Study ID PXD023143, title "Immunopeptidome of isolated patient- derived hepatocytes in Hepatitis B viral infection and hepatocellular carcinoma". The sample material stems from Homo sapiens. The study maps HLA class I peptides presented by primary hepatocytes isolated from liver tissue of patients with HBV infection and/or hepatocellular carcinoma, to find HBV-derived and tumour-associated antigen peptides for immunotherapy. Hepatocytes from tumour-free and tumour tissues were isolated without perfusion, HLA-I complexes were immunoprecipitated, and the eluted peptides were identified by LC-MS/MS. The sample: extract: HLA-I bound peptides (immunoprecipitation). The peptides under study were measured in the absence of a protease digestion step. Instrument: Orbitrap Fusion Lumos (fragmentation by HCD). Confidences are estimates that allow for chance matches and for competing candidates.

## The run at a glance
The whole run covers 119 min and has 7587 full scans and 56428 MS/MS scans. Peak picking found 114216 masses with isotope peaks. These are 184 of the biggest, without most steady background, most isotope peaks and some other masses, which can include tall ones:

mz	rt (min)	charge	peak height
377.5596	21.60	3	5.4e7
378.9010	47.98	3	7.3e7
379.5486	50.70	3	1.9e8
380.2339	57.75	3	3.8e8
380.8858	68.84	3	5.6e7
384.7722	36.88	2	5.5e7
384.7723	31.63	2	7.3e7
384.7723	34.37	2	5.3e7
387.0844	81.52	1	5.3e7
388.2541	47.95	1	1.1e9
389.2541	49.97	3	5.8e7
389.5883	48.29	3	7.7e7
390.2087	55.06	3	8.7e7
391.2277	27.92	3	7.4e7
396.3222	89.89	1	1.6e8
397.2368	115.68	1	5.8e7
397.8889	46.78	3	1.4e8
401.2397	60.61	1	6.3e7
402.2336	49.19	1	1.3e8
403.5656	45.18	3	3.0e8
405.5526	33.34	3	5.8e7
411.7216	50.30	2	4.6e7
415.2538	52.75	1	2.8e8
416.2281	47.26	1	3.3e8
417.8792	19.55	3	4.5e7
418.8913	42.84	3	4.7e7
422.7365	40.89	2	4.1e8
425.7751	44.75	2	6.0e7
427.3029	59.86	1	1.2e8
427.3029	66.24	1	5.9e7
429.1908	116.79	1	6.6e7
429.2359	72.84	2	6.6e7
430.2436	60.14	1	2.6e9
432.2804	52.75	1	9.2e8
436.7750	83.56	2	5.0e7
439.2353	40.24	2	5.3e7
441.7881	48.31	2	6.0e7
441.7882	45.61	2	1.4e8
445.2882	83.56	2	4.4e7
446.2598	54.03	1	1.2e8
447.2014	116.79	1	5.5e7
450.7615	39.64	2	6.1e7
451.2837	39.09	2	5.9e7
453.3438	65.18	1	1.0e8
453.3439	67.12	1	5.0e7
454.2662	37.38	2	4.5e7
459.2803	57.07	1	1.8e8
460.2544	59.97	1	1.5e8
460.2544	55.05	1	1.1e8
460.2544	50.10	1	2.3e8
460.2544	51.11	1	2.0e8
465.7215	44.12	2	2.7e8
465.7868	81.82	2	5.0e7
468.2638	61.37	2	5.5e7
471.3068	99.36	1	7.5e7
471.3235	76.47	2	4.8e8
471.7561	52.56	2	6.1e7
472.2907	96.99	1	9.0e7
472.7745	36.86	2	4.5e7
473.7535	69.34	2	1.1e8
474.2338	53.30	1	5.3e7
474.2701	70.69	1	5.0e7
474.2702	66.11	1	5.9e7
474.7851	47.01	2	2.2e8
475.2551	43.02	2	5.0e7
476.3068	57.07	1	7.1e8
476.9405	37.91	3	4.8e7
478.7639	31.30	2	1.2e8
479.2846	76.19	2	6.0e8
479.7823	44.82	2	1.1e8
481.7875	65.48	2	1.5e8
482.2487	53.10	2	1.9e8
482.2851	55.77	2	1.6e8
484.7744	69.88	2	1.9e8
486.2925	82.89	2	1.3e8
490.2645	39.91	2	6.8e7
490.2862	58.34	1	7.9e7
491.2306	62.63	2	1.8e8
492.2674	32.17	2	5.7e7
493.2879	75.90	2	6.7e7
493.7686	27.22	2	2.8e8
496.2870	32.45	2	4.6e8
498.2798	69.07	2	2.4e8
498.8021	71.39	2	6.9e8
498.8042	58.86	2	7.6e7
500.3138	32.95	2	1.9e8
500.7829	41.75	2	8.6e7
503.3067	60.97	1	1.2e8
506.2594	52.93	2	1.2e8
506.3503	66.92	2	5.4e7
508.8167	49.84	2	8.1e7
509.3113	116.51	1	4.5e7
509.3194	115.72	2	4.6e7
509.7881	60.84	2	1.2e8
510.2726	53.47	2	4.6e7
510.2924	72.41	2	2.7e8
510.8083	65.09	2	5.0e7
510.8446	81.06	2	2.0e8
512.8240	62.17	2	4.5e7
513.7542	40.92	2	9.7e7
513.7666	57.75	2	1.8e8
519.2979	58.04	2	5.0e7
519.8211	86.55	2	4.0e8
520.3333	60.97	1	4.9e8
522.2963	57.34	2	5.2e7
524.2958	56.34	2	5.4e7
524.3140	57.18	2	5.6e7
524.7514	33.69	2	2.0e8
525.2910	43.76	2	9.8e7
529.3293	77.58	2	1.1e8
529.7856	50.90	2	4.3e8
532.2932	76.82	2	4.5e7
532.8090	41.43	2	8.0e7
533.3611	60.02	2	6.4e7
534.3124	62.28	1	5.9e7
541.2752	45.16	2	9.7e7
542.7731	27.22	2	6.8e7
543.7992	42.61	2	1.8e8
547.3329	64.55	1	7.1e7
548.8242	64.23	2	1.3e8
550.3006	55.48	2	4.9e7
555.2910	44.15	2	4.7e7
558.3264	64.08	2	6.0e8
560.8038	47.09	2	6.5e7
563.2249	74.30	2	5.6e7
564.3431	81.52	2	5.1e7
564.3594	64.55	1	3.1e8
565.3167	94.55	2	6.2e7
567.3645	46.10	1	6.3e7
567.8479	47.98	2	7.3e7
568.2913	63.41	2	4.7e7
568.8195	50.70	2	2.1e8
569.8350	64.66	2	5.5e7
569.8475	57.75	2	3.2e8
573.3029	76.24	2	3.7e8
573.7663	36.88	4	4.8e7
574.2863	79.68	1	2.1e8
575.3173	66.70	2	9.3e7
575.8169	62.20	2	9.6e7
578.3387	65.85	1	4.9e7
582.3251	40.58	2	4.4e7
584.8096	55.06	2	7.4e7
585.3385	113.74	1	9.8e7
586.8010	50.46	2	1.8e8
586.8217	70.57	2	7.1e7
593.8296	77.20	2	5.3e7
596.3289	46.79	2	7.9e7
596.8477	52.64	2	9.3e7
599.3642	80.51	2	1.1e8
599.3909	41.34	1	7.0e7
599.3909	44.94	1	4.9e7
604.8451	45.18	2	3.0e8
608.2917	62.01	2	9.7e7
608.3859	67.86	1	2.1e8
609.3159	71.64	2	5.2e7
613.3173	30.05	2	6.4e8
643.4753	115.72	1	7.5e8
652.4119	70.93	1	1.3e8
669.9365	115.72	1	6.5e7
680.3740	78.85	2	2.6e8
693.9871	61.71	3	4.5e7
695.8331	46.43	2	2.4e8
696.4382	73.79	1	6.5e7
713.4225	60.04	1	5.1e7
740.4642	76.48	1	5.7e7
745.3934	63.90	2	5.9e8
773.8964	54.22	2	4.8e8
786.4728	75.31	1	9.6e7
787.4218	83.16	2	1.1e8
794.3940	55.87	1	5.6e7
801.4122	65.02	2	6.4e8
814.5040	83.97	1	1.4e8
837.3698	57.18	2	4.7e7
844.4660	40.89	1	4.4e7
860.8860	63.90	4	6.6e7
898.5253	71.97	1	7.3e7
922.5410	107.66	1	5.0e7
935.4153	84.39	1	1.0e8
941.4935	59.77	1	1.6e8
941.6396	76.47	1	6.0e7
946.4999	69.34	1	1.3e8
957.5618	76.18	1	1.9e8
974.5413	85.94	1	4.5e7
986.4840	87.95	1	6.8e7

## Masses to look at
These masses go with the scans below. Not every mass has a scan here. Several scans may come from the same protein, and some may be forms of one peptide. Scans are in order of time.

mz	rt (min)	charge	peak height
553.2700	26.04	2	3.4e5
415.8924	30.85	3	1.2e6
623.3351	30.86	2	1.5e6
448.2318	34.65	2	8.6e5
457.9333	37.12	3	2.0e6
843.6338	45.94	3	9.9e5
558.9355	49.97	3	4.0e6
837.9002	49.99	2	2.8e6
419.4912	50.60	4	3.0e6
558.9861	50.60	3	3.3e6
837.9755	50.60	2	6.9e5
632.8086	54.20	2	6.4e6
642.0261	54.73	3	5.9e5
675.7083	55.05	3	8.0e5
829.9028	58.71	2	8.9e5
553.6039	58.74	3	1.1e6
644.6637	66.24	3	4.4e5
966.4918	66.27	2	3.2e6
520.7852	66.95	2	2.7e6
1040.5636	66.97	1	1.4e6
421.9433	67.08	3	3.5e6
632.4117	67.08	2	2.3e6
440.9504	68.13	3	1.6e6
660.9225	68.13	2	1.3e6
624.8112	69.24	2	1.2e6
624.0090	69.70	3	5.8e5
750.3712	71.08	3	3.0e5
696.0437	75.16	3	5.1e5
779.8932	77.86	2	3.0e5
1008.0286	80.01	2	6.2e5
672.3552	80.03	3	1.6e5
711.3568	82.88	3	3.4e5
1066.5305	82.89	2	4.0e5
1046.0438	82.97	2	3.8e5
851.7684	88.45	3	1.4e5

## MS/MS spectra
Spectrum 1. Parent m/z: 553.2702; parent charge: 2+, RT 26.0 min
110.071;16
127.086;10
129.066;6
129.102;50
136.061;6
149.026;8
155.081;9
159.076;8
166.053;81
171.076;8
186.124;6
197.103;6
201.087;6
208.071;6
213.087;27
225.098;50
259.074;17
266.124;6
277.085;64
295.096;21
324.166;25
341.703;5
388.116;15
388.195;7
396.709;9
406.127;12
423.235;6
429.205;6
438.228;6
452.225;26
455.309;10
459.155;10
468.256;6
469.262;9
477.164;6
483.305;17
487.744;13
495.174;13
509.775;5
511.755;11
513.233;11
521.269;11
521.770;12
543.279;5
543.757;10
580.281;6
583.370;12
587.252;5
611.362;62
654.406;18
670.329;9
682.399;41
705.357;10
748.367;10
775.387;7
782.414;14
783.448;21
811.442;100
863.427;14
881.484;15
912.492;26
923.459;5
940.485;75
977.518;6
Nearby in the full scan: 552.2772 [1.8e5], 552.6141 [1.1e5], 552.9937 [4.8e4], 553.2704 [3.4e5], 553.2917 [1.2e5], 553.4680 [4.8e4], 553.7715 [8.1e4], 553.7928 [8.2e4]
Matched peaks:
- 166.05: y1
- 295.10: y2
- 495.17: y4
- 483.31: b4
- 611.36: b5
- 682.40: b6
- 341.70: b6^2
- 811.44: b7
- 940.49: b8
- 277.09: y2-18
- 406.13: y3-18
- 477.16: y4-18
- 923.46: b8-17
- 455.31: a4
- 583.37: a5
- 654.41: a6
- 783.45: a7
- 912.49: a8
- 521.27: prec-64^2
- 201.09: internal AE
- 521.77: prec-64^2 13C
Rank 1: LRNVQAEEM(ox)
Reliability: high

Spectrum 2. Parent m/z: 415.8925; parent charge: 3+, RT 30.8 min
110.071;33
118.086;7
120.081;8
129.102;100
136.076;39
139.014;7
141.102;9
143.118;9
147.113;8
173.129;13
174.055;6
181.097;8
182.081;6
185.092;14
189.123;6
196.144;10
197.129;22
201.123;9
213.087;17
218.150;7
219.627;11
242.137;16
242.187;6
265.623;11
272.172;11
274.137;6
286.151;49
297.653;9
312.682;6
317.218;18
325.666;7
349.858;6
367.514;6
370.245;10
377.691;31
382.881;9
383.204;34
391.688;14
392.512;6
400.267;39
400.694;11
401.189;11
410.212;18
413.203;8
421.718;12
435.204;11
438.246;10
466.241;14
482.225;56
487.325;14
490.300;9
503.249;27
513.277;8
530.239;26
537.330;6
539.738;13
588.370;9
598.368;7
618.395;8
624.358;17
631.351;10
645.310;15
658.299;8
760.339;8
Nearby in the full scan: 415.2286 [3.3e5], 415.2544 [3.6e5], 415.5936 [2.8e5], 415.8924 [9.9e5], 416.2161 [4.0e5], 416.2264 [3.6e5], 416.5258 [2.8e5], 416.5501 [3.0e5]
Matched peaks:
- 118.09: y1
- 189.12: y2
- 317.22: y3
- 487.33: y5
- 588.37: y6
- 286.15: b2
- 383.20: b3
- 530.24: b4
- 265.62: b4^2
- 658.30: b5
- 466.24: b4-64
- 410.21: prec-17^3
- 370.25: internal GIKA
Rank 1: REPM(ox)QTGIKAV
Reliability: high

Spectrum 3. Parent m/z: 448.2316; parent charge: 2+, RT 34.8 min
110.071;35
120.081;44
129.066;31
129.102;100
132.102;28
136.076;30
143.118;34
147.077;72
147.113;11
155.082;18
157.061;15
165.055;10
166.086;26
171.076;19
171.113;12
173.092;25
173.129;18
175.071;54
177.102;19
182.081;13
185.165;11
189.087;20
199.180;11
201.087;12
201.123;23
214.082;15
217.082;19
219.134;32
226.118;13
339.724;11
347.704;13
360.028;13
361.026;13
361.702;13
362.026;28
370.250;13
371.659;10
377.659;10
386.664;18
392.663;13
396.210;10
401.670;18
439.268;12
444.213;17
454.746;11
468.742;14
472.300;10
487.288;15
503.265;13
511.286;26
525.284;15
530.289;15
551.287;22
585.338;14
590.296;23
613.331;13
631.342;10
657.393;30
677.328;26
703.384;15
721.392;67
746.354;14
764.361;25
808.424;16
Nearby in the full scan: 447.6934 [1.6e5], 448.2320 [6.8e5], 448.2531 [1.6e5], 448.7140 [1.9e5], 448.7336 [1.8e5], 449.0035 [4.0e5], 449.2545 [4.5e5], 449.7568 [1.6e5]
Matched peaks:
- 132.10: y1
- 219.13: y2
- 551.29: y5
- 721.39: y7
- 808.42: y8
- 175.07: b2
- 530.29: b6
- 677.33: b7
- 764.36: b8
- 201.12: y2-18
- 487.29: y5-64
- 657.39: y7-64
- 703.38: y7-18
- 157.06: b2-18
- 214.08: b3-18
- 613.33: b7-64
- 746.35: b8-18
- 147.08: a2
Rank 1: SSGLKGM(ox)SL
Reliability: high

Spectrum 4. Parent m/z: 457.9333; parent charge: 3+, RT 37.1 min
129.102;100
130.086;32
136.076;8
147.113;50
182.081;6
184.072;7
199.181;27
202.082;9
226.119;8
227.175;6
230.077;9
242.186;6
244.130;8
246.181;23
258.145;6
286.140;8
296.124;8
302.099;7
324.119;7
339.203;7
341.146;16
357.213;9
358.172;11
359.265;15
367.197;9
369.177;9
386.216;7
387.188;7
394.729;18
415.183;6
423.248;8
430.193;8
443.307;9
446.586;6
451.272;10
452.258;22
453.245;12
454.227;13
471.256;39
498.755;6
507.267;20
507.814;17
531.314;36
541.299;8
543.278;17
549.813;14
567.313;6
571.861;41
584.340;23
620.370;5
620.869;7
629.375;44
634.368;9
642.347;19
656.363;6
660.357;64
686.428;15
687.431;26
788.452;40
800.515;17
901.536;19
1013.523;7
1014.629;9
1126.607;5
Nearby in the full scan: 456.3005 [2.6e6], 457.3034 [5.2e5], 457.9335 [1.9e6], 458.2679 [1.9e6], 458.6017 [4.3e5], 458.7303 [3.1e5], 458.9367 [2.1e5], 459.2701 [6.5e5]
Matched peaks:
- 147.11: y1
- 246.18: y2
- 359.27: y3
- 531.31: y5
- 660.36: y6
- 788.45: y7
- 394.73: y7^2
- 901.54: y8
- 451.27: y8^2
- 1014.63: y9
- 507.81: y9^2
- 571.86: y10^2
- 629.38: y11^2
- 230.08: b2
- 358.17: b3
- 471.26: b4
- 584.34: b5
- 1013.52: b9
- 507.27: b9^2
- 1126.61: b10
- 129.10: y1-18
- 130.09: y1-17
- 642.35: y6-18
- 386.22: y7-17^2
- 620.37: y11-18^2
- 341.15: b3-17
- 453.25: b4-18
- 454.23: b4-17
- 567.31: b5-17
- 498.76: b9-17^2
- 202.08: a2
- 452.26: prec-17^3
- 199.18: internal LI-28
- 227.18: internal LI
- 242.19: internal KL
- 244.13: internal DK
- 258.15: internal KE
- 286.14: internal GDI
- 302.10: internal EGD
- 357.21: internal DKL
- 415.18: internal EGDI
- 430.19: internal KEGD
- 620.87: y11-18^2 13C
Rank 1: NDKLIKEGDIVK
Reliability: high

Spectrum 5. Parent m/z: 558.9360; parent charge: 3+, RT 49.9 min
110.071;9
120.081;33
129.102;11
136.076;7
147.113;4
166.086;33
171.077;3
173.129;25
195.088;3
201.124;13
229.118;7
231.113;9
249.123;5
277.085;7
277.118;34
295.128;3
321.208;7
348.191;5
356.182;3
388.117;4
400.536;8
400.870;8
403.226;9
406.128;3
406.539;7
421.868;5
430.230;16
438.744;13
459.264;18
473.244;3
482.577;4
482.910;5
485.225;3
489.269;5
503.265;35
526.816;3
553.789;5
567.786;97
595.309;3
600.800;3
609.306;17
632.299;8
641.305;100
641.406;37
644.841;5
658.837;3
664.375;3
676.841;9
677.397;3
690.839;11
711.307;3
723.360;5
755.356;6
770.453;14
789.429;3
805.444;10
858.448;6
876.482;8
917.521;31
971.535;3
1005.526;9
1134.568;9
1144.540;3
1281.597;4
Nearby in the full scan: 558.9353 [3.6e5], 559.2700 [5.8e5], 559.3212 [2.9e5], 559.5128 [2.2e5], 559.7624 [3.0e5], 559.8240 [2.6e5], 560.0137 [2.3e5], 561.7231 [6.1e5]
Matched peaks:
- 166.09: y1
- 295.13: y2
- 195.09: b2
- 805.44: b7
- 403.23: b7^2
- 876.48: b8
- 438.74: b8^2
- 1005.53: b9
- 503.27: b9^2
- 1134.57: b10
- 567.79: b10^2
- 1281.60: b11
- 641.31: b11^2
- 690.84: b12^2
- 755.36: b13^2
- 277.12: y2-18
- 430.23: b8-17^2
- 632.30: b11-18^2
- 201.12: internal VE-28
- 229.12: internal VE
- 277.09: internal EM(ox)
- 388.12: internal EEM(ox)-18
- 406.13: internal EEM(ox)
- 110.07: imm. H
- 120.08: imm. F
Rank 1: HGLRNVQAEEM(ox)VEF
Reliability: high

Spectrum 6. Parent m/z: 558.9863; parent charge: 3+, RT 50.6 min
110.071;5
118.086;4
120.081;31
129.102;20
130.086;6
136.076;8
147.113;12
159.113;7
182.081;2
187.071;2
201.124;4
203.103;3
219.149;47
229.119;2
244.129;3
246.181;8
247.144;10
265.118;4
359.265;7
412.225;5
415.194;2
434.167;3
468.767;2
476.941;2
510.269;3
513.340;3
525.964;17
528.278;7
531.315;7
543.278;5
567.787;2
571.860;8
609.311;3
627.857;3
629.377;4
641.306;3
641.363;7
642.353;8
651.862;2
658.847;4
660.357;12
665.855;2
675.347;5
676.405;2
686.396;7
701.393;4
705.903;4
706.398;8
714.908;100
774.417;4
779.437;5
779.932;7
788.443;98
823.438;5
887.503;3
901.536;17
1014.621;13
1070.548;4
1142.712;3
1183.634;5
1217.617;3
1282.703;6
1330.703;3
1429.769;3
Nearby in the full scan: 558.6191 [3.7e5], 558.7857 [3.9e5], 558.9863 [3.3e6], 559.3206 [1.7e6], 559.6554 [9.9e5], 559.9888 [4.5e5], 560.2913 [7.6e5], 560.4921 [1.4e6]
Relative to scan 4, this peptide measures about 303.16 Da heavier. The peaks in common include that scan's y2, y3, y5, y6, y8, y9, y10^2 and y11^2. Shifted by that mass, divided by the ion's charge: scan 4's b4 to 774.42 (b7 here), b5 to 887.50 (b8 here), b9^2 to 658.85 (b12^2 here), b10 to 1429.77 (b13 here).
Matched peaks:
- 147.11: y1
- 246.18: y2
- 359.27: y3
- 531.32: y5
- 660.36: y6
- 901.54: y8
- 1014.62: y9
- 1142.71: y10
- 571.86: y10^2
- 629.38: y11^2
- 686.40: y12^2
- 714.91: y13^2
- 476.94: y13^3
- 525.96: y14^3
- 247.14: b2
- 774.42: b7
- 887.50: b8
- 658.85: b12^2
- 1429.77: b13
- 129.10: y1-18
- 130.09: y1-17
- 642.35: y6-18
- 705.90: y13-18^2
- 706.40: y13-17^2
- 779.44: y14-18^2
- 779.93: y14-17^2
- 219.15: a2
- 187.07: internal EG
- 201.12: internal DI-28
- 229.12: internal DI
- 244.13: internal DK
- 415.19: internal GNDK
- 434.17: internal FGND
- 120.08: imm. F
Rank 1: VFGNDKLIKEGDIVK
Reliability: high

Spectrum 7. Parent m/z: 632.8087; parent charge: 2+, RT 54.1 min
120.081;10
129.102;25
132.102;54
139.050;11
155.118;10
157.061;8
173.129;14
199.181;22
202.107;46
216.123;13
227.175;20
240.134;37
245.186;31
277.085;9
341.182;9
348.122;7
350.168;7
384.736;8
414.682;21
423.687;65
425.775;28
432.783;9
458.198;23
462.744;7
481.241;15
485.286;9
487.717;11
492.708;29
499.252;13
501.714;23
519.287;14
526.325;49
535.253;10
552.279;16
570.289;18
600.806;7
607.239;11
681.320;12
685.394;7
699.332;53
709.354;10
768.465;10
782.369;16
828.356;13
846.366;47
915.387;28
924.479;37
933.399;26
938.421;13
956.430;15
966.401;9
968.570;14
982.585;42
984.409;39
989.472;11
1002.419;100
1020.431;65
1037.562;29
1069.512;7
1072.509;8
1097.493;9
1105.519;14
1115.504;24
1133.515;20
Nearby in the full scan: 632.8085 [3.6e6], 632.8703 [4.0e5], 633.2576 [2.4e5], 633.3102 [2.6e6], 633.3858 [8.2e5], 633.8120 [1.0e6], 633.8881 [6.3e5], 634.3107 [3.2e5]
Matched peaks:
- 132.10: y1
- 245.19: y2
- 240.13: b2
- 341.18: b3
- 499.25: b5
- 570.29: b6
- 699.33: b7
- 350.17: b7^2
- 846.37: b8
- 423.69: b8^2
- 933.40: b9
- 1020.43: b10
- 1133.52: b11
- 227.18: y2-18
- 481.24: b5-18
- 552.28: b6-18
- 681.32: b7-18
- 782.37: b8-64
- 828.36: b8-18
- 414.68: b8-18^2
- 915.39: b9-18
- 458.20: b9-18^2
- 956.43: b10-64
- 1002.42: b10-18
- 501.71: b10-18^2
- 1069.51: b11-64
- 1115.50: b11-18
- 1105.52: a11
- 600.81: prec-64^2
- 277.09: internal EM(ox)
- 348.12: internal AEM(ox)
Rank 1: (pyro)-QKTGTAEM(ox)SSIL
Reliability: high

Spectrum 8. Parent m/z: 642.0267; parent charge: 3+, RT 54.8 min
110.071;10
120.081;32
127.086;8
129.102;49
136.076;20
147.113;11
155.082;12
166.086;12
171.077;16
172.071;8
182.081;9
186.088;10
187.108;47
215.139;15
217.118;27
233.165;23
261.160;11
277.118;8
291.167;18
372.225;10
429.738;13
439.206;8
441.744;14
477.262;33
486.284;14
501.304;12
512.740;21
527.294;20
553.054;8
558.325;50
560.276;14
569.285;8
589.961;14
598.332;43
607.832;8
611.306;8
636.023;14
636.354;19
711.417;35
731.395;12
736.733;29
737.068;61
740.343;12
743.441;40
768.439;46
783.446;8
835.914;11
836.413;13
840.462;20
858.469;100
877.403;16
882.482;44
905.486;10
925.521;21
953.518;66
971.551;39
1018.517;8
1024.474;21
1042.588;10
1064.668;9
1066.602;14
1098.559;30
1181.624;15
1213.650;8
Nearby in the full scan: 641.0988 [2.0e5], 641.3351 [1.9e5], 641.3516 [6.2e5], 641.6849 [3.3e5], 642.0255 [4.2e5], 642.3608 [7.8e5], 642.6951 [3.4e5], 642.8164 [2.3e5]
Matched peaks:
- 147.11: y1
- 291.17: y3
- 501.30: y5
- 558.33: y6
- 743.44: y8
- 372.23: y8^2
- 858.47: y9
- 429.74: y9^2
- 971.55: y10
- 486.28: y10^2
- 1042.59: y11
- 1213.65: y13
- 527.29: b5
- 598.33: b6
- 711.42: b7
- 768.44: b8
- 882.48: b9
- 441.74: b9^2
- 953.52: b10
- 477.26: b10^2
- 1066.60: b11
- 1181.62: b12
- 129.10: y1-18
- 217.12: y2-17
- 840.46: y9-18
- 925.52: a10
- 636.02: prec-18^3
- 636.35: prec-17^3
- 127.09: internal GP-28
- 155.08: internal GP
- 172.07: internal GN
- 186.09: internal NA
Rank 1: GRVVDALGNAIDGKGPIGSK
Reliability: high

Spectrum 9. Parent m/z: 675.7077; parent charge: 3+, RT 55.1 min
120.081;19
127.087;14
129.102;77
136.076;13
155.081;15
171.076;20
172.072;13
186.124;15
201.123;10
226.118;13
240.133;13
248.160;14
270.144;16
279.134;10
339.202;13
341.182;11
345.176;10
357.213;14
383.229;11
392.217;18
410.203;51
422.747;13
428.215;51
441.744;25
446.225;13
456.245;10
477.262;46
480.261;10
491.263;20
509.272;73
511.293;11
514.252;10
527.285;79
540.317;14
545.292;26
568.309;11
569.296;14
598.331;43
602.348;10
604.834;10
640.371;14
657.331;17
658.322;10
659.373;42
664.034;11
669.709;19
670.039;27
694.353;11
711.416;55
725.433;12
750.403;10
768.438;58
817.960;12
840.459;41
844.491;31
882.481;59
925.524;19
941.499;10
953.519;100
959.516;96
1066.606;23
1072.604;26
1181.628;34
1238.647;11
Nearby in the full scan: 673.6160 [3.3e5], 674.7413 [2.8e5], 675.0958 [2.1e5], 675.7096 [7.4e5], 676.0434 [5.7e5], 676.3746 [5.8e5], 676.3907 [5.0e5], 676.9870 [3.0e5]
Against scan 8, the neutral mass is about 101.04 Da heavier. The peaks in common include that scan's b7, b8, b9, b9^2, b10, b10^2, b11 and b12. Moved by the same mass: that scan's y1 to 248.16 (y2 here), y3 to 392.22 (y4 here), y5 to 602.35 (y6 here), y6 to 659.37 (y7 here), y8 to 844.49 (y9 here).
Matched peaks:
- 248.16: y2
- 392.22: y4
- 602.35: y6
- 659.37: y7
- 844.49: y9
- 422.75: y9^2
- 959.52: y10
- 480.26: y10^2
- 1072.60: y11
- 598.33: b6
- 711.42: b7
- 768.44: b8
- 882.48: b9
- 441.74: b9^2
- 953.52: b10
- 477.26: b10^2
- 1066.61: b11
- 1181.63: b12
- 1238.65: b13
- 941.50: y10-18
- 925.52: a10
- 669.71: prec-18^3
- 670.04: prec-17^3
- 127.09: internal GP-28
- 155.08: internal GP
- 172.07: internal GN
- 186.12: internal GK
Rank 1: GRVVDALGNAIDGKGPIGSKT
Reliability: high

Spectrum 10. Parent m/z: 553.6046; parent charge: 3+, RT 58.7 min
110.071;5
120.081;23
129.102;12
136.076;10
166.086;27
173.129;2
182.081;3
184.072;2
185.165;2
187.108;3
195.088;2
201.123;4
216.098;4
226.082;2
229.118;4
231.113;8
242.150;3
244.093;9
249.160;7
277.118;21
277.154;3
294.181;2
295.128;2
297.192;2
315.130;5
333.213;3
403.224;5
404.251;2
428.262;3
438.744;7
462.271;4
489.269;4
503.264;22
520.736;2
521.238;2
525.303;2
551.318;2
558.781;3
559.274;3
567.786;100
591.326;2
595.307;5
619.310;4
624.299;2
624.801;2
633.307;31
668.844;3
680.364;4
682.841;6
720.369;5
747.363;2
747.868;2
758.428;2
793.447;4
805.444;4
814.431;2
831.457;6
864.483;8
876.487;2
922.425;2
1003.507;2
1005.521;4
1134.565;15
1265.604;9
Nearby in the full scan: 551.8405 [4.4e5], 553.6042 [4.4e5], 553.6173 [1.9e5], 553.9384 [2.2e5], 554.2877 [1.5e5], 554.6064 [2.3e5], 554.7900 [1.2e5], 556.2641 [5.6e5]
Compared with scan 5, this peptide measures about 15.99 Da lighter. Shared peaks include that scan's b8, b8^2, b9, b9^2, b10, b10^2, y1 and y2. Shifted by that mass, divided by the ion's charge: scan 5's b11 to 1265.60, b11^2 to 633.31, b12^2 to 682.84, b13^2 to 747.36.
Matched peaks:
- 166.09: y1
- 295.13: y2
- 195.09: b2
- 805.44: b7
- 403.22: b7^2
- 876.49: b8
- 438.74: b8^2
- 1005.52: b9
- 503.26: b9^2
- 1134.57: b10
- 567.79: b10^2
- 1265.60: b11
- 633.31: b11^2
- 682.84: b12^2
- 747.36: b13^2
- 277.12: y2-18
- 558.78: b10-18^2
- 559.27: b10-17^2
- 624.30: b11-18^2
- 201.12: internal VE-28
- 229.12: internal VE
- 110.07: imm. H
- 120.08: imm. F
- 624.80: b11-18^2 13C
- 747.87: b13^2 13C
Rank 1: HGLRNVQAEEMVEF
Reliability: high
Probable co-eluting peptide: NEALEFAKSV, 2+, precursor 554.29. Ions: b2 244.09, b3 315.13, y3 333.21, y4 404.25, y5 551.32, y6 680.36, y7 793.45, y8 864.48

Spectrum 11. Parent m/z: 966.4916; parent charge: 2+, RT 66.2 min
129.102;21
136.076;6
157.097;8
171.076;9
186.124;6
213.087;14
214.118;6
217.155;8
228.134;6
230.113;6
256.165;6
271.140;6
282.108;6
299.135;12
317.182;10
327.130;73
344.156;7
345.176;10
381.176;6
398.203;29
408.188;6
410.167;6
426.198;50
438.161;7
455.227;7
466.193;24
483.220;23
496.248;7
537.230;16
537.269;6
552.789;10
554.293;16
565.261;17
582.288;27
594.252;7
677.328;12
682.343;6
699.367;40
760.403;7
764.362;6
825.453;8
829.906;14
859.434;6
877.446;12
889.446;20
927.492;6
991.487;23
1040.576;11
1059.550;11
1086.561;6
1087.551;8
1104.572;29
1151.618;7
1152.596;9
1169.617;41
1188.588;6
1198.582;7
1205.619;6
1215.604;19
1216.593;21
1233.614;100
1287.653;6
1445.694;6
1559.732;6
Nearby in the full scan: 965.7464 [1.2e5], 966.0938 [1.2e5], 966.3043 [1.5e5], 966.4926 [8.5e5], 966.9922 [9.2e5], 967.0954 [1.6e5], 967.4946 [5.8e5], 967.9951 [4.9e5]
Matched peaks:
- 217.16: y2
- 699.37: y7
- 345.18: b4
- 677.33: b7
- 764.36: b8
- 877.45: b9
- 991.49: b10
- 496.25: b10^2
- 1104.57: b11
- 552.79: b11^2
- 1233.61: b12
- 1445.69: b14
- 1559.73: b15
- 829.91: b16^2
- 256.17: y3-18
- 682.34: y7-17
- 859.43: b9-18
- 927.49: b10-64
- 1040.58: b11-64
- 1086.56: b11-18
- 1087.55: b11-17
- 1169.62: b12-64
- 1215.60: b12-18
- 1216.59: b12-17
- 317.18: a4
- 1205.62: a12
- 271.14: internal NVG
- 327.13: internal PDN
- 426.20: internal PDNV
- 483.22: internal PDNVG
- 582.29: internal PDNVGV
Rank 1: SSGLKGM(ox)SLNLEPDNVGVV
Reliability: high

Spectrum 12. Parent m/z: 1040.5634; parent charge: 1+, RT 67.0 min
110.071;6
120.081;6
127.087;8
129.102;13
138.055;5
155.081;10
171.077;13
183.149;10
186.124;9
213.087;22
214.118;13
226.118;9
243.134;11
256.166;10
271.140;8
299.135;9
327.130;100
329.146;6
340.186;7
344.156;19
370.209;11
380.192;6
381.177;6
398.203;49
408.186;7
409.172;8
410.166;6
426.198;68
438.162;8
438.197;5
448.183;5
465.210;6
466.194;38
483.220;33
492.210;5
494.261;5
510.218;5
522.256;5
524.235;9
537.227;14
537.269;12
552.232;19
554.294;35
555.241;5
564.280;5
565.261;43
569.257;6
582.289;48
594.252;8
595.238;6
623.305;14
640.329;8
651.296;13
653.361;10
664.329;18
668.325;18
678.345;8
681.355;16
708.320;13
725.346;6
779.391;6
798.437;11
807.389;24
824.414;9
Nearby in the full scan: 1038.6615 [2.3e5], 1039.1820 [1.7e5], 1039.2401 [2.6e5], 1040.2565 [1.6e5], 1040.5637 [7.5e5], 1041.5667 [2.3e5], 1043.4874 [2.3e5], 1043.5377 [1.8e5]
Matched peaks:
- 798.44: y8
- 243.13: b2
- 340.19: b3
- 569.26: b5
- 668.33: b6
- 725.35: b7
- 824.41: b8
- 552.23: b5-17
- 651.30: b6-17
- 708.32: b7-17
- 807.39: b8-17
- 640.33: a6
Rank 1: LEPDNVGVVV
Reliability: fairly high

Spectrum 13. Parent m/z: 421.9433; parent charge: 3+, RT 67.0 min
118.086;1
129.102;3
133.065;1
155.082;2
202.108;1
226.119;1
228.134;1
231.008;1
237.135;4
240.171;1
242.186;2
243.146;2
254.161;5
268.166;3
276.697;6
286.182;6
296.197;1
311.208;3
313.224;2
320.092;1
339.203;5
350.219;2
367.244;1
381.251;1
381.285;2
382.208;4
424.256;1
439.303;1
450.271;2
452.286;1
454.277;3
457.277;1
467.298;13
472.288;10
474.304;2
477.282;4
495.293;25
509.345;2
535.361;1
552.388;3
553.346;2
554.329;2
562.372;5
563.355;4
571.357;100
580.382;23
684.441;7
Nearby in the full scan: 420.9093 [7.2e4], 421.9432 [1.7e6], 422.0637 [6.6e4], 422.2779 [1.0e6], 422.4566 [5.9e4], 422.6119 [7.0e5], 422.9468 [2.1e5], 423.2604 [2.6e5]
Matched peaks:
- 118.09: y1
- 474.30: y4
- 571.36: y5
- 286.18: y5^2
- 684.44: y6
- 242.19: b2
- 313.22: b3
- 467.30: b5
- 580.38: b6
- 457.28: y4-17
- 553.35: y5-18
- 554.33: y5-17
- 296.20: b3-17
- 450.27: b5-17
- 562.37: b6-18
- 563.36: b6-17
- 439.30: a5
- 552.39: a6
- 155.08: internal PG
- 226.12: internal APG
- 254.16: internal PR
- 268.17: internal PGI
- 339.20: internal APGI
- 367.24: internal IPR
- 381.25: internal PGII
- 454.28: internal PRIS
Rank 1: LKAPGIIPRISV
Reliability: high

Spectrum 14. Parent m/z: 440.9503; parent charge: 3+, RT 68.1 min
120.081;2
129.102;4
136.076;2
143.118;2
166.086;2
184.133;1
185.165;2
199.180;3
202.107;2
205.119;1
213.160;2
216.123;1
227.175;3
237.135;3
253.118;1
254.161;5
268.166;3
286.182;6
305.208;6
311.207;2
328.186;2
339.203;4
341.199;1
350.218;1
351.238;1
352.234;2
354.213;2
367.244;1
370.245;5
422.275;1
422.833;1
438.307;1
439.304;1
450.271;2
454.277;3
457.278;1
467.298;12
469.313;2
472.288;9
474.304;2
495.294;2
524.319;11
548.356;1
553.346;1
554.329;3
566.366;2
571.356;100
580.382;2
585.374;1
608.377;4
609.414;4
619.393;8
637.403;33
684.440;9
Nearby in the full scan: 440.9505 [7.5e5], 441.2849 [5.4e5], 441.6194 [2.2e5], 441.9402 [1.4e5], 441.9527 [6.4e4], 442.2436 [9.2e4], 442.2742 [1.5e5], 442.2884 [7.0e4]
Relative to scan 13, this peptide measures about 57.02 Da heavier. The peaks in common include that scan's y4, y5, y5^2 and y6. Moved by the same mass: scan 13's b3 to 370.25 (b4 here), b5 to 524.32 (b6 here), b6 to 637.40 (b7 here).
Matched peaks:
- 205.12: y2
- 474.30: y4
- 571.36: y5
- 286.18: y5^2
- 684.44: y6
- 370.25: b4
- 467.30: b5
- 524.32: b6
- 637.40: b7
- 457.28: y4-17
- 553.35: y5-18
- 554.33: y5-17
- 352.23: b4-18
- 450.27: b5-17
- 619.39: b7-18
- 143.12: a2
- 439.30: a5
- 199.18: internal II-28
- 227.18: internal II
- 254.16: internal PR
- 268.17: internal PGI
- 339.20: internal APGI
- 354.21: internal KAPG
- 367.24: internal IPR
- 454.28: internal PRIS
Rank 1: GLKAPGIIPRISV
Reliability: high

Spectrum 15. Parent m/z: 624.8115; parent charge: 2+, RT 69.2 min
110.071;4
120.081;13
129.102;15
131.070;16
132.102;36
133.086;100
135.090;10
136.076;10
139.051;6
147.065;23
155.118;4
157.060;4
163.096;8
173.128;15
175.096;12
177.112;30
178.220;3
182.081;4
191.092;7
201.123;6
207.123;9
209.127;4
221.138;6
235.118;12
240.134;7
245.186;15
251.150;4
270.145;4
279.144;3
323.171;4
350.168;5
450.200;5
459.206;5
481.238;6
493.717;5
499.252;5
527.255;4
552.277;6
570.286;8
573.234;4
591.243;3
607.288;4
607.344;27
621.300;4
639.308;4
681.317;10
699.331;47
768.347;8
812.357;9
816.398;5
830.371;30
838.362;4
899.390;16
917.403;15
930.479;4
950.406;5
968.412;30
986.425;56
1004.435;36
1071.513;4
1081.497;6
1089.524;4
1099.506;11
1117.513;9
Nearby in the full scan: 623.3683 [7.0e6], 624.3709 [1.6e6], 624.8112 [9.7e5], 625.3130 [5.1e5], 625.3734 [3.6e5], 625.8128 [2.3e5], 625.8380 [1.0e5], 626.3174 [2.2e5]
Compared with scan 7, this peptide measures about 15.99 Da lighter. Recurring here: scan 7's b2, b5, b6, b7, b7^2, y1 and y2. Moved by the same mass: that scan's b8 to 830.37, b9 to 917.40, b10 to 1004.44, b11 to 1117.51.
Matched peaks:
- 132.10: y1
- 245.19: y2
- 240.13: b2
- 499.25: b5
- 570.29: b6
- 699.33: b7
- 350.17: b7^2
- 830.37: b8
- 917.40: b9
- 459.21: b9^2
- 1004.44: b10
- 1117.51: b11
- 323.17: b3-18
- 481.24: b5-18
- 552.28: b6-18
- 681.32: b7-18
- 812.36: b8-18
- 899.39: b9-18
- 450.20: b9-18^2
- 986.43: b10-18
- 493.72: b10-18^2
- 1099.51: b11-18
- 1089.52: a11
- 173.13: internal SI-28
- 201.12: internal SI
Rank 1: (pyro)-QKTGTAEMSSIL
Reliability: high

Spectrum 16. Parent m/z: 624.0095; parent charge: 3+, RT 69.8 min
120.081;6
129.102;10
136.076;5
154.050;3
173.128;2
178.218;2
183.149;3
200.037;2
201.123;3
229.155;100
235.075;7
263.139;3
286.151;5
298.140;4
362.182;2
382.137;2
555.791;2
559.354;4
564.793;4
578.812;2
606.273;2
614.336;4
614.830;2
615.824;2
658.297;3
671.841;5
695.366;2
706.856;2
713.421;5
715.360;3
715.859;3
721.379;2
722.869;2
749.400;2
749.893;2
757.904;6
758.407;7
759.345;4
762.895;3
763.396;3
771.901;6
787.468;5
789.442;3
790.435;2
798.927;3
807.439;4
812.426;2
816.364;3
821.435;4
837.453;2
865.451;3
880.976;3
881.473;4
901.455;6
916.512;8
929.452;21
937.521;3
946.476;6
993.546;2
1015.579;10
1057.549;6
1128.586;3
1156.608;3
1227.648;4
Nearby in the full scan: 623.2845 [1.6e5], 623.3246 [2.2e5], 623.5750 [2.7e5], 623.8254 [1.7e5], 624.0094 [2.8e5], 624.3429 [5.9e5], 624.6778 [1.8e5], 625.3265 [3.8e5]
Matched peaks:
- 229.16: y2
- 286.15: b2
- 658.30: b5
- 759.35: b6
- 816.36: b7
- 929.45: b8
- 1057.55: b9
- 1128.59: b10
- 564.79: b10^2
- 1227.65: b11
- 614.34: b11^2
- 671.84: b12^2
- 715.36: b13^2
- 771.90: b14^2
- 821.44: b15^2
- 865.45: b8-64
- 993.55: b9-64
- 555.79: b10-18^2
- 762.90: b14-18^2
- 763.40: b14-17^2
- 812.43: b15-18^2
- 901.46: a8
- 173.13: internal SL-28
- 201.12: internal SL
- 715.86: b13^2 13C
Rank 1: REPM(ox)QTGIKAVDSLVPI
Reliability: high

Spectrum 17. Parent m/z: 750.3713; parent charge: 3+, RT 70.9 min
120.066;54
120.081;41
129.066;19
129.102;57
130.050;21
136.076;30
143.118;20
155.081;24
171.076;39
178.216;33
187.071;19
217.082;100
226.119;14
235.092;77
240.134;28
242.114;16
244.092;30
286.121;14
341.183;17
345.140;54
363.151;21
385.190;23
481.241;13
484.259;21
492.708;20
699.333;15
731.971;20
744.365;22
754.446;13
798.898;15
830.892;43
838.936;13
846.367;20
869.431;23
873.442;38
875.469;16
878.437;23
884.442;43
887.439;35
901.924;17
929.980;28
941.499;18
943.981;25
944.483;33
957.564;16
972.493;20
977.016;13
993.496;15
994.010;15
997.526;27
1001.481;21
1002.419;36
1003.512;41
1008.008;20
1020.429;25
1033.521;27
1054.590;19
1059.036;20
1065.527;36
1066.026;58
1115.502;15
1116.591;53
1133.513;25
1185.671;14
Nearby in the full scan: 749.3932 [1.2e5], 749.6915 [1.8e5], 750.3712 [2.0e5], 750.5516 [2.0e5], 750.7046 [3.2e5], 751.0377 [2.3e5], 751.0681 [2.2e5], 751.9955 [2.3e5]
Relative to scan 7, this peptide measures about 984.49 Da heavier. The peaks in common include scan 7's b2, b3, b7, b8, b10 and b11. Moved by the same mass: that scan's y1 to 1116.59 (y10 here).
Matched peaks:
- 120.07: y1
- 235.09: y2
- 363.15: y4
- 1003.51: y9
- 1116.59: y10
- 240.13: b2
- 341.18: b3
- 699.33: b7
- 846.37: b8
- 1020.43: b10
- 1133.51: b11
- 830.89: b15^2
- 887.44: b16^2
- 943.98: b17^2
- 972.49: b18^2
- 1008.01: b19^2
- 1065.53: b20^2
- 217.08: y2-18
- 345.14: y4-18
- 481.24: b5-18
- 1002.42: b10-18
- 1115.50: b11-18
- 878.44: b16-18^2
- 744.37: prec-18^3
- 129.07: internal GA
- 187.07: internal AD
- 244.09: internal GAD
- 944.48: b17^2 13C
- 1066.03: b20^2 13C
Rank 1: (pyro)-QKTGTAEM(ox)SSILEERILGADT
Reliability: high

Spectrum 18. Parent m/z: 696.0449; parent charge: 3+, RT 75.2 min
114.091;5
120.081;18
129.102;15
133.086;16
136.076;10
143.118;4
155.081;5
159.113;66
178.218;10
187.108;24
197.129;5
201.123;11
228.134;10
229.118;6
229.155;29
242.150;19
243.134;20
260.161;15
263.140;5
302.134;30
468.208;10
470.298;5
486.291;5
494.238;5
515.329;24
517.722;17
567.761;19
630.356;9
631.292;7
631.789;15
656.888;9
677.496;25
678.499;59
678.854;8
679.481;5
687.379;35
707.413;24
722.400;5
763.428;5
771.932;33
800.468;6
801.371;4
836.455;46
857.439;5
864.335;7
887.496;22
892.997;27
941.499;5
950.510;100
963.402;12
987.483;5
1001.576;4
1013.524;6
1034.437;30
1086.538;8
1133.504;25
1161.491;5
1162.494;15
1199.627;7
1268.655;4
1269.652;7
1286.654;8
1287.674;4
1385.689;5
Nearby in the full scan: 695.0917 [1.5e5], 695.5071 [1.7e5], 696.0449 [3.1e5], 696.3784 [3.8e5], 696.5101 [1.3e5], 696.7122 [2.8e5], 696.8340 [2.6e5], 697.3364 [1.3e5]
Matched peaks:
- 515.33: y5
- 630.36: y6
- 687.38: y7
- 800.47: y8
- 887.50: y9
- 656.89: y13^2
- 707.41: y14^2
- 771.93: y15^2
- 836.46: y16^2
- 893.00: y17^2
- 950.51: y18^2
- 187.11: b2
- 302.13: b3
- 987.48: b9
- 494.24: b9^2
- 1086.54: b10
- 1199.63: b11
- 1286.65: b12
- 941.50: y18-18^2
- 1268.66: b12-18
- 159.11: a2
- 201.12: internal LS
- 229.12: internal DL
- 242.15: internal GIA
- 243.13: internal LE
- 1269.65: b12-18 13C
Rank 1: SVDLEETGRVLSIGDGIARV
Reliability: high

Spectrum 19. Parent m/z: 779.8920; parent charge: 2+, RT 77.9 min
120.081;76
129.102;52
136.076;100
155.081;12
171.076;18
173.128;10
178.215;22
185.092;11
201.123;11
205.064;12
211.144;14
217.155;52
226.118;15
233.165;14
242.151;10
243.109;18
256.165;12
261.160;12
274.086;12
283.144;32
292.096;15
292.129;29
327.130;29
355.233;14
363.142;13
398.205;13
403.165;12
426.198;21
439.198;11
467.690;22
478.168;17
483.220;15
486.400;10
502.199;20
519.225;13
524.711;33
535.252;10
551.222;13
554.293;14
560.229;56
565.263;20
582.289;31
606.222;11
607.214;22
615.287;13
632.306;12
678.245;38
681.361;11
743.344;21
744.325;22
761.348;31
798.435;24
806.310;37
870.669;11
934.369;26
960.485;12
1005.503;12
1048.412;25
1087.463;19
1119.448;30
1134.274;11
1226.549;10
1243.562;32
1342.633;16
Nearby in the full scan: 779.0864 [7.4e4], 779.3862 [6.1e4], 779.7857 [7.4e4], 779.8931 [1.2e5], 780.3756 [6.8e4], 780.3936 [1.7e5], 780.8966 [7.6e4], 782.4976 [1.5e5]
Relative to scan 12, the neutral mass is about 518.21 Da heavier. The peaks in common include that scan's y8. Moved by the same mass: that scan's b2 to 761.35 (b7 here), b5 to 1087.46 (b10 here), b7 to 1243.56 (b12 here), b8 to 1342.63 (b13 here).
Matched peaks:
- 217.16: y2
- 798.44: y8
- 205.06: b2
- 292.10: b3
- 519.23: b5
- 632.31: b6
- 761.35: b7
- 1087.46: b10
- 1243.56: b12
- 1342.63: b13
- 355.23: y4-18
- 274.09: b3-18
- 502.20: b5-17
- 743.34: b7-18
- 744.33: b7-17
- 256.17: internal VGV
- 327.13: internal PDN
- 426.20: internal PDNV
- 483.22: internal PDNVG
- 582.29: internal PDNVGV
Rank 1: GM(ox)SLNLEPDNVGVVV
Reliability: high

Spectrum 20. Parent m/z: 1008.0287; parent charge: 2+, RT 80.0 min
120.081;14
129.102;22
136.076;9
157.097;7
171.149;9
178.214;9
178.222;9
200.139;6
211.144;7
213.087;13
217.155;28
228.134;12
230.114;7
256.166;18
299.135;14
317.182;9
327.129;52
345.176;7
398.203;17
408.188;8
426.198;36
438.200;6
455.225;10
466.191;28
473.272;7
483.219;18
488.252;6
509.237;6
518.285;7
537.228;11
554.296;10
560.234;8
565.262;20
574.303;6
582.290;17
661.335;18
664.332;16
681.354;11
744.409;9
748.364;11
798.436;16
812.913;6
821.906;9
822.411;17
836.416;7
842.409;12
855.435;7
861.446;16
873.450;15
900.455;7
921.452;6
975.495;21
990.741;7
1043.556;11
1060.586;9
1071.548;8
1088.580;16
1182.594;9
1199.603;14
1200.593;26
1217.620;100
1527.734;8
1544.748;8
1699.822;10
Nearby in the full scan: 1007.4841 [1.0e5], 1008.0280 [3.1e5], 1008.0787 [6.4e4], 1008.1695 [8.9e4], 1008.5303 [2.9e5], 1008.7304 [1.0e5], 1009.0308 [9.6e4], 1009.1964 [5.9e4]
Compared with scan 12, the neutral mass is about 974.49 Da heavier. The peaks in common include scan 12's y8. Shifted by that mass: scan 12's b2 to 1217.62 (b12 here), b7 to 1699.82 (b17 here).
Matched peaks:
- 217.16: y2
- 798.44: y8
- 345.18: b4
- 473.27: b5
- 661.34: b7
- 748.36: b8
- 861.45: b9
- 975.50: b10
- 488.25: b10^2
- 1088.58: b11
- 1217.62: b12
- 821.91: b16^2
- 1699.82: b17
- 1071.55: b11-17
- 1199.60: b12-18
- 1200.59: b12-17
- 812.91: b16-18^2
- 317.18: a4
- 1060.59: a11
- 256.17: internal VGV
- 327.13: internal PDN
- 426.20: internal PDNV
- 483.22: internal PDNVG
- 582.29: internal PDNVGV
- 822.41: b16^2 13C
Rank 1: SSGLKGMSLNLEPDNVGVVV
Reliability: high

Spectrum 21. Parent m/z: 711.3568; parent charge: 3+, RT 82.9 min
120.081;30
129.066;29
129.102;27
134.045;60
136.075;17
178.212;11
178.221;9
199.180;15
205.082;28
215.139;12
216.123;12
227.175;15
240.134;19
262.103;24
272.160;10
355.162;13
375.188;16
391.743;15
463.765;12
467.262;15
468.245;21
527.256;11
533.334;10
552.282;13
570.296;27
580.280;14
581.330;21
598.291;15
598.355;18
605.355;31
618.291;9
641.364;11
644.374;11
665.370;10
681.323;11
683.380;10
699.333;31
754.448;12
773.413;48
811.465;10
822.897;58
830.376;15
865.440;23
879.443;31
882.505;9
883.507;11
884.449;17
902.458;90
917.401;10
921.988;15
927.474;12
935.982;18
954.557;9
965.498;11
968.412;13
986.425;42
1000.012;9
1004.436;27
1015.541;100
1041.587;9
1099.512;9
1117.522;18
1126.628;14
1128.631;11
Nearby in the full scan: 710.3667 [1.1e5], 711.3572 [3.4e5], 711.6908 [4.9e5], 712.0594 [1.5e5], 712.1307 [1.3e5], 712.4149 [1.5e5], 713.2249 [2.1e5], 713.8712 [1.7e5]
Compared with scan 15, this peptide measures about 883.44 Da heavier. Recurring here: scan 15's b2, b6, b7, b8, b9, b10 and b11. Shifted by that mass: that scan's y1 to 1015.54 (y9 here), y2 to 1128.63 (y10 here).
Matched peaks:
- 134.05: y1
- 205.08: y2
- 262.10: y3
- 375.19: y4
- 644.37: y6
- 773.41: y7
- 902.46: y8
- 1015.54: y9
- 1128.63: y10
- 240.13: b2
- 570.30: b6
- 699.33: b7
- 830.38: b8
- 917.40: b9
- 1004.44: b10
- 1117.52: b11
- 822.90: b15^2
- 879.44: b16^2
- 935.98: b17^2
- 1000.01: b19^2
- 884.45: y8-18
- 552.28: b6-18
- 681.32: b7-18
- 986.43: b10-18
- 1099.51: b11-18
- 927.47: b17-17^2
- 129.07: internal GA
- 199.18: internal IL-28
- 227.18: internal IL
Rank 1: (pyro)-QKTGTAEMSSILEERILGAD
Reliability: high

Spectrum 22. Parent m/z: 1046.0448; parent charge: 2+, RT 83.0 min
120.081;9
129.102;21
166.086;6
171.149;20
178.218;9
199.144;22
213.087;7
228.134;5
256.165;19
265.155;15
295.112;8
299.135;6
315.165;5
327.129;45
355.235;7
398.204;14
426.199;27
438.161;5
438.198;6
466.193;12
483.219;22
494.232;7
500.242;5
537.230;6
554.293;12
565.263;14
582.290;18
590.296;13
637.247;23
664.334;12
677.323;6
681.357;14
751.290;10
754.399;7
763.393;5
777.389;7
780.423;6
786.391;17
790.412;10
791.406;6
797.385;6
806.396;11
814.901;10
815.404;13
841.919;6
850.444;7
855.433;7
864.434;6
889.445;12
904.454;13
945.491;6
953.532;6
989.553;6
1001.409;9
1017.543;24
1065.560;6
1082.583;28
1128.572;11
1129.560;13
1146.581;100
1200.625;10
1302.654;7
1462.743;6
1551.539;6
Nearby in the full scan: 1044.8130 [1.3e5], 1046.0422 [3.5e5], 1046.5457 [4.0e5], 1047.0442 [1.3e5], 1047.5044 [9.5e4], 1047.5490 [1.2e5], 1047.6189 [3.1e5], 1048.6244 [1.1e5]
Matched peaks:
- 166.09: y1
- 265.16: y2
- 590.30: b6
- 677.32: b7
- 790.41: b8
- 904.45: b9
- 1017.54: b10
- 1146.58: b11
- 786.39: b15^2
- 814.90: b16^2
- 864.43: b17^2
- 1082.58: b11-64
- 1128.57: b11-18
- 1129.56: b11-17
- 777.39: b15-18^2
- 855.43: b17-18^2
- 256.17: internal VGV
- 315.17: internal SLN
- 327.13: internal PDN
- 355.24: internal VGVV
- 426.20: internal PDNV
- 483.22: internal PDNVG
- 582.29: internal PDNVGV
- 120.08: imm. F
- 815.40: b16^2 13C
Rank 1: SGLKGM(ox)SLNLEPDNVGVVVF
Reliability: high

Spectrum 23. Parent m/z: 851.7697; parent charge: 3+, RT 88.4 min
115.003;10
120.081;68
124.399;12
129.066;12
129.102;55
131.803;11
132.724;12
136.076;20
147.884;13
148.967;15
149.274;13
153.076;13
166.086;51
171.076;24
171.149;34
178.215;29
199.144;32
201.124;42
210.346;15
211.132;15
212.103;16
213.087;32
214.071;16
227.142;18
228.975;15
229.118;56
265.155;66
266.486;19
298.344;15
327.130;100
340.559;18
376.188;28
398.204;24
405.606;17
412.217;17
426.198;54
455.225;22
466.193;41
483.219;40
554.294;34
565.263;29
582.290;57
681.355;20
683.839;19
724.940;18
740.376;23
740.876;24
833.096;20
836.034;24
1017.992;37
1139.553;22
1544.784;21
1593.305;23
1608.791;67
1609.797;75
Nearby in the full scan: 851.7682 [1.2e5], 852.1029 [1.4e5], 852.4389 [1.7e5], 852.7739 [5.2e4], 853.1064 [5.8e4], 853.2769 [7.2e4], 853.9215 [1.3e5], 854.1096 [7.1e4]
Relative to scan 22, the neutral mass is about 462.21 Da heavier. Recurring here: scan 22's y1 and y2. Shifted by that mass: scan 22's b7 to 1139.55 (b11 here), b11 to 1608.79 (b15 here).
Matched peaks:
- 166.09: y1
- 265.16: y2
- 229.12: b2
- 376.19: b3
- 1139.55: b11
- 683.84: b13^2
- 740.38: b14^2
- 1608.79: b15
- 201.12: a2
- 327.13: internal PDN
- 426.20: internal PDNV
- 483.22: internal PDNVG
- 582.29: internal PDNVGV
- 120.08: imm. F
- 740.88: b14^2 13C
- 1609.80: b15 13C
Rank 1: VEFSSGLKGM(ox)SLNLEPDNVGVVVF
Reliability: fairly high

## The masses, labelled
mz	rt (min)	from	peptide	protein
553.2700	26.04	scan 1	LRNVQAEEM(ox)	ATP5F1A
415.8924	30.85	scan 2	REPM(ox)QTGIKAV	ATP5F1A
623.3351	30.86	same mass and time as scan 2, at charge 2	REPM(ox)QTGIKAV	ATP5F1A
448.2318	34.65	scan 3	SSGLKGM(ox)SL	ATP5F1A
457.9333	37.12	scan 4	NDKLIKEGDIVK	ATP5F1A
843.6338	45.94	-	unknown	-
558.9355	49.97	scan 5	HGLRNVQAEEM(ox)VEF	ATP5F1A
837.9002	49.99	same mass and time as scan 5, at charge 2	HGLRNVQAEEM(ox)VEF	ATP5F1A
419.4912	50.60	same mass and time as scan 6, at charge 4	VFGNDKLIKEGDIVK	ATP5F1A
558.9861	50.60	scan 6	VFGNDKLIKEGDIVK	ATP5F1A
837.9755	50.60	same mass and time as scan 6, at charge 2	VFGNDKLIKEGDIVK	ATP5F1A
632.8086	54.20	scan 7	(pyro)-QKTGTAEM(ox)SSIL	ATP5F1A
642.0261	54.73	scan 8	GRVVDALGNAIDGKGPIGSK	ATP5F1A
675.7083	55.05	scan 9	GRVVDALGNAIDGKGPIGSKT	ATP5F1A
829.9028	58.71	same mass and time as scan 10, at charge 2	HGLRNVQAEEMVEF	ATP5F1A
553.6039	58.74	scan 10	HGLRNVQAEEMVEF	ATP5F1A
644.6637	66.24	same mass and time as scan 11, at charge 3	SSGLKGM(ox)SLNLEPDNVGVV	ATP5F1A
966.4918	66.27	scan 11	SSGLKGM(ox)SLNLEPDNVGVV	ATP5F1A
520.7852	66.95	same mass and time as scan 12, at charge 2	LEPDNVGVVV	ATP5F1A
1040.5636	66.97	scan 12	LEPDNVGVVV	ATP5F1A
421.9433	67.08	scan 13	LKAPGIIPRISV	ATP5F1A
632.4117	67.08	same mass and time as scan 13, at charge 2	LKAPGIIPRISV	ATP5F1A
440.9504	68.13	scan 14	GLKAPGIIPRISV	ATP5F1A
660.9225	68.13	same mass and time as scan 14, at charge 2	GLKAPGIIPRISV	ATP5F1A
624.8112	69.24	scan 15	(pyro)-QKTGTAEMSSIL	ATP5F1A
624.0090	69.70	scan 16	REPM(ox)QTGIKAVDSLVPI	ATP5F1A
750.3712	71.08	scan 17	(pyro)-QKTGTAEM(ox)SSILEERILGADT	ATP5F1A
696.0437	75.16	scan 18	SVDLEETGRVLSIGDGIARV	ATP5F1A
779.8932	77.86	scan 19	GM(ox)SLNLEPDNVGVVV	ATP5F1A
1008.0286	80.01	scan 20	SSGLKGMSLNLEPDNVGVVV	ATP5F1A
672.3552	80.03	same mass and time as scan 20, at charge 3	SSGLKGMSLNLEPDNVGVVV	ATP5F1A
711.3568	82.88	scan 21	(pyro)-QKTGTAEMSSILEERILGAD	ATP5F1A
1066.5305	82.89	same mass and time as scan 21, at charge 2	(pyro)-QKTGTAEMSSILEERILGAD	ATP5F1A
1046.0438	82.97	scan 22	SGLKGM(ox)SLNLEPDNVGVVVF	ATP5F1A
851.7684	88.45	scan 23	VEFSSGLKGM(ox)SLNLEPDNVGVVVF	ATP5F1A

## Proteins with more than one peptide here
- Scans 1, 2, 3, 4, 5, 6, 7, 8, 9, 10, 11, 12, 13, 14, 15, 16, 17, 18, 19, 20, 21, 22 and 23: 21 peptides of ATP synthase F(1) complex subunit alpha, mitochondrial (ATP5F1A, P25705). These scans cover residues 44-132, 148-168 and 173-202 of its 553 residues.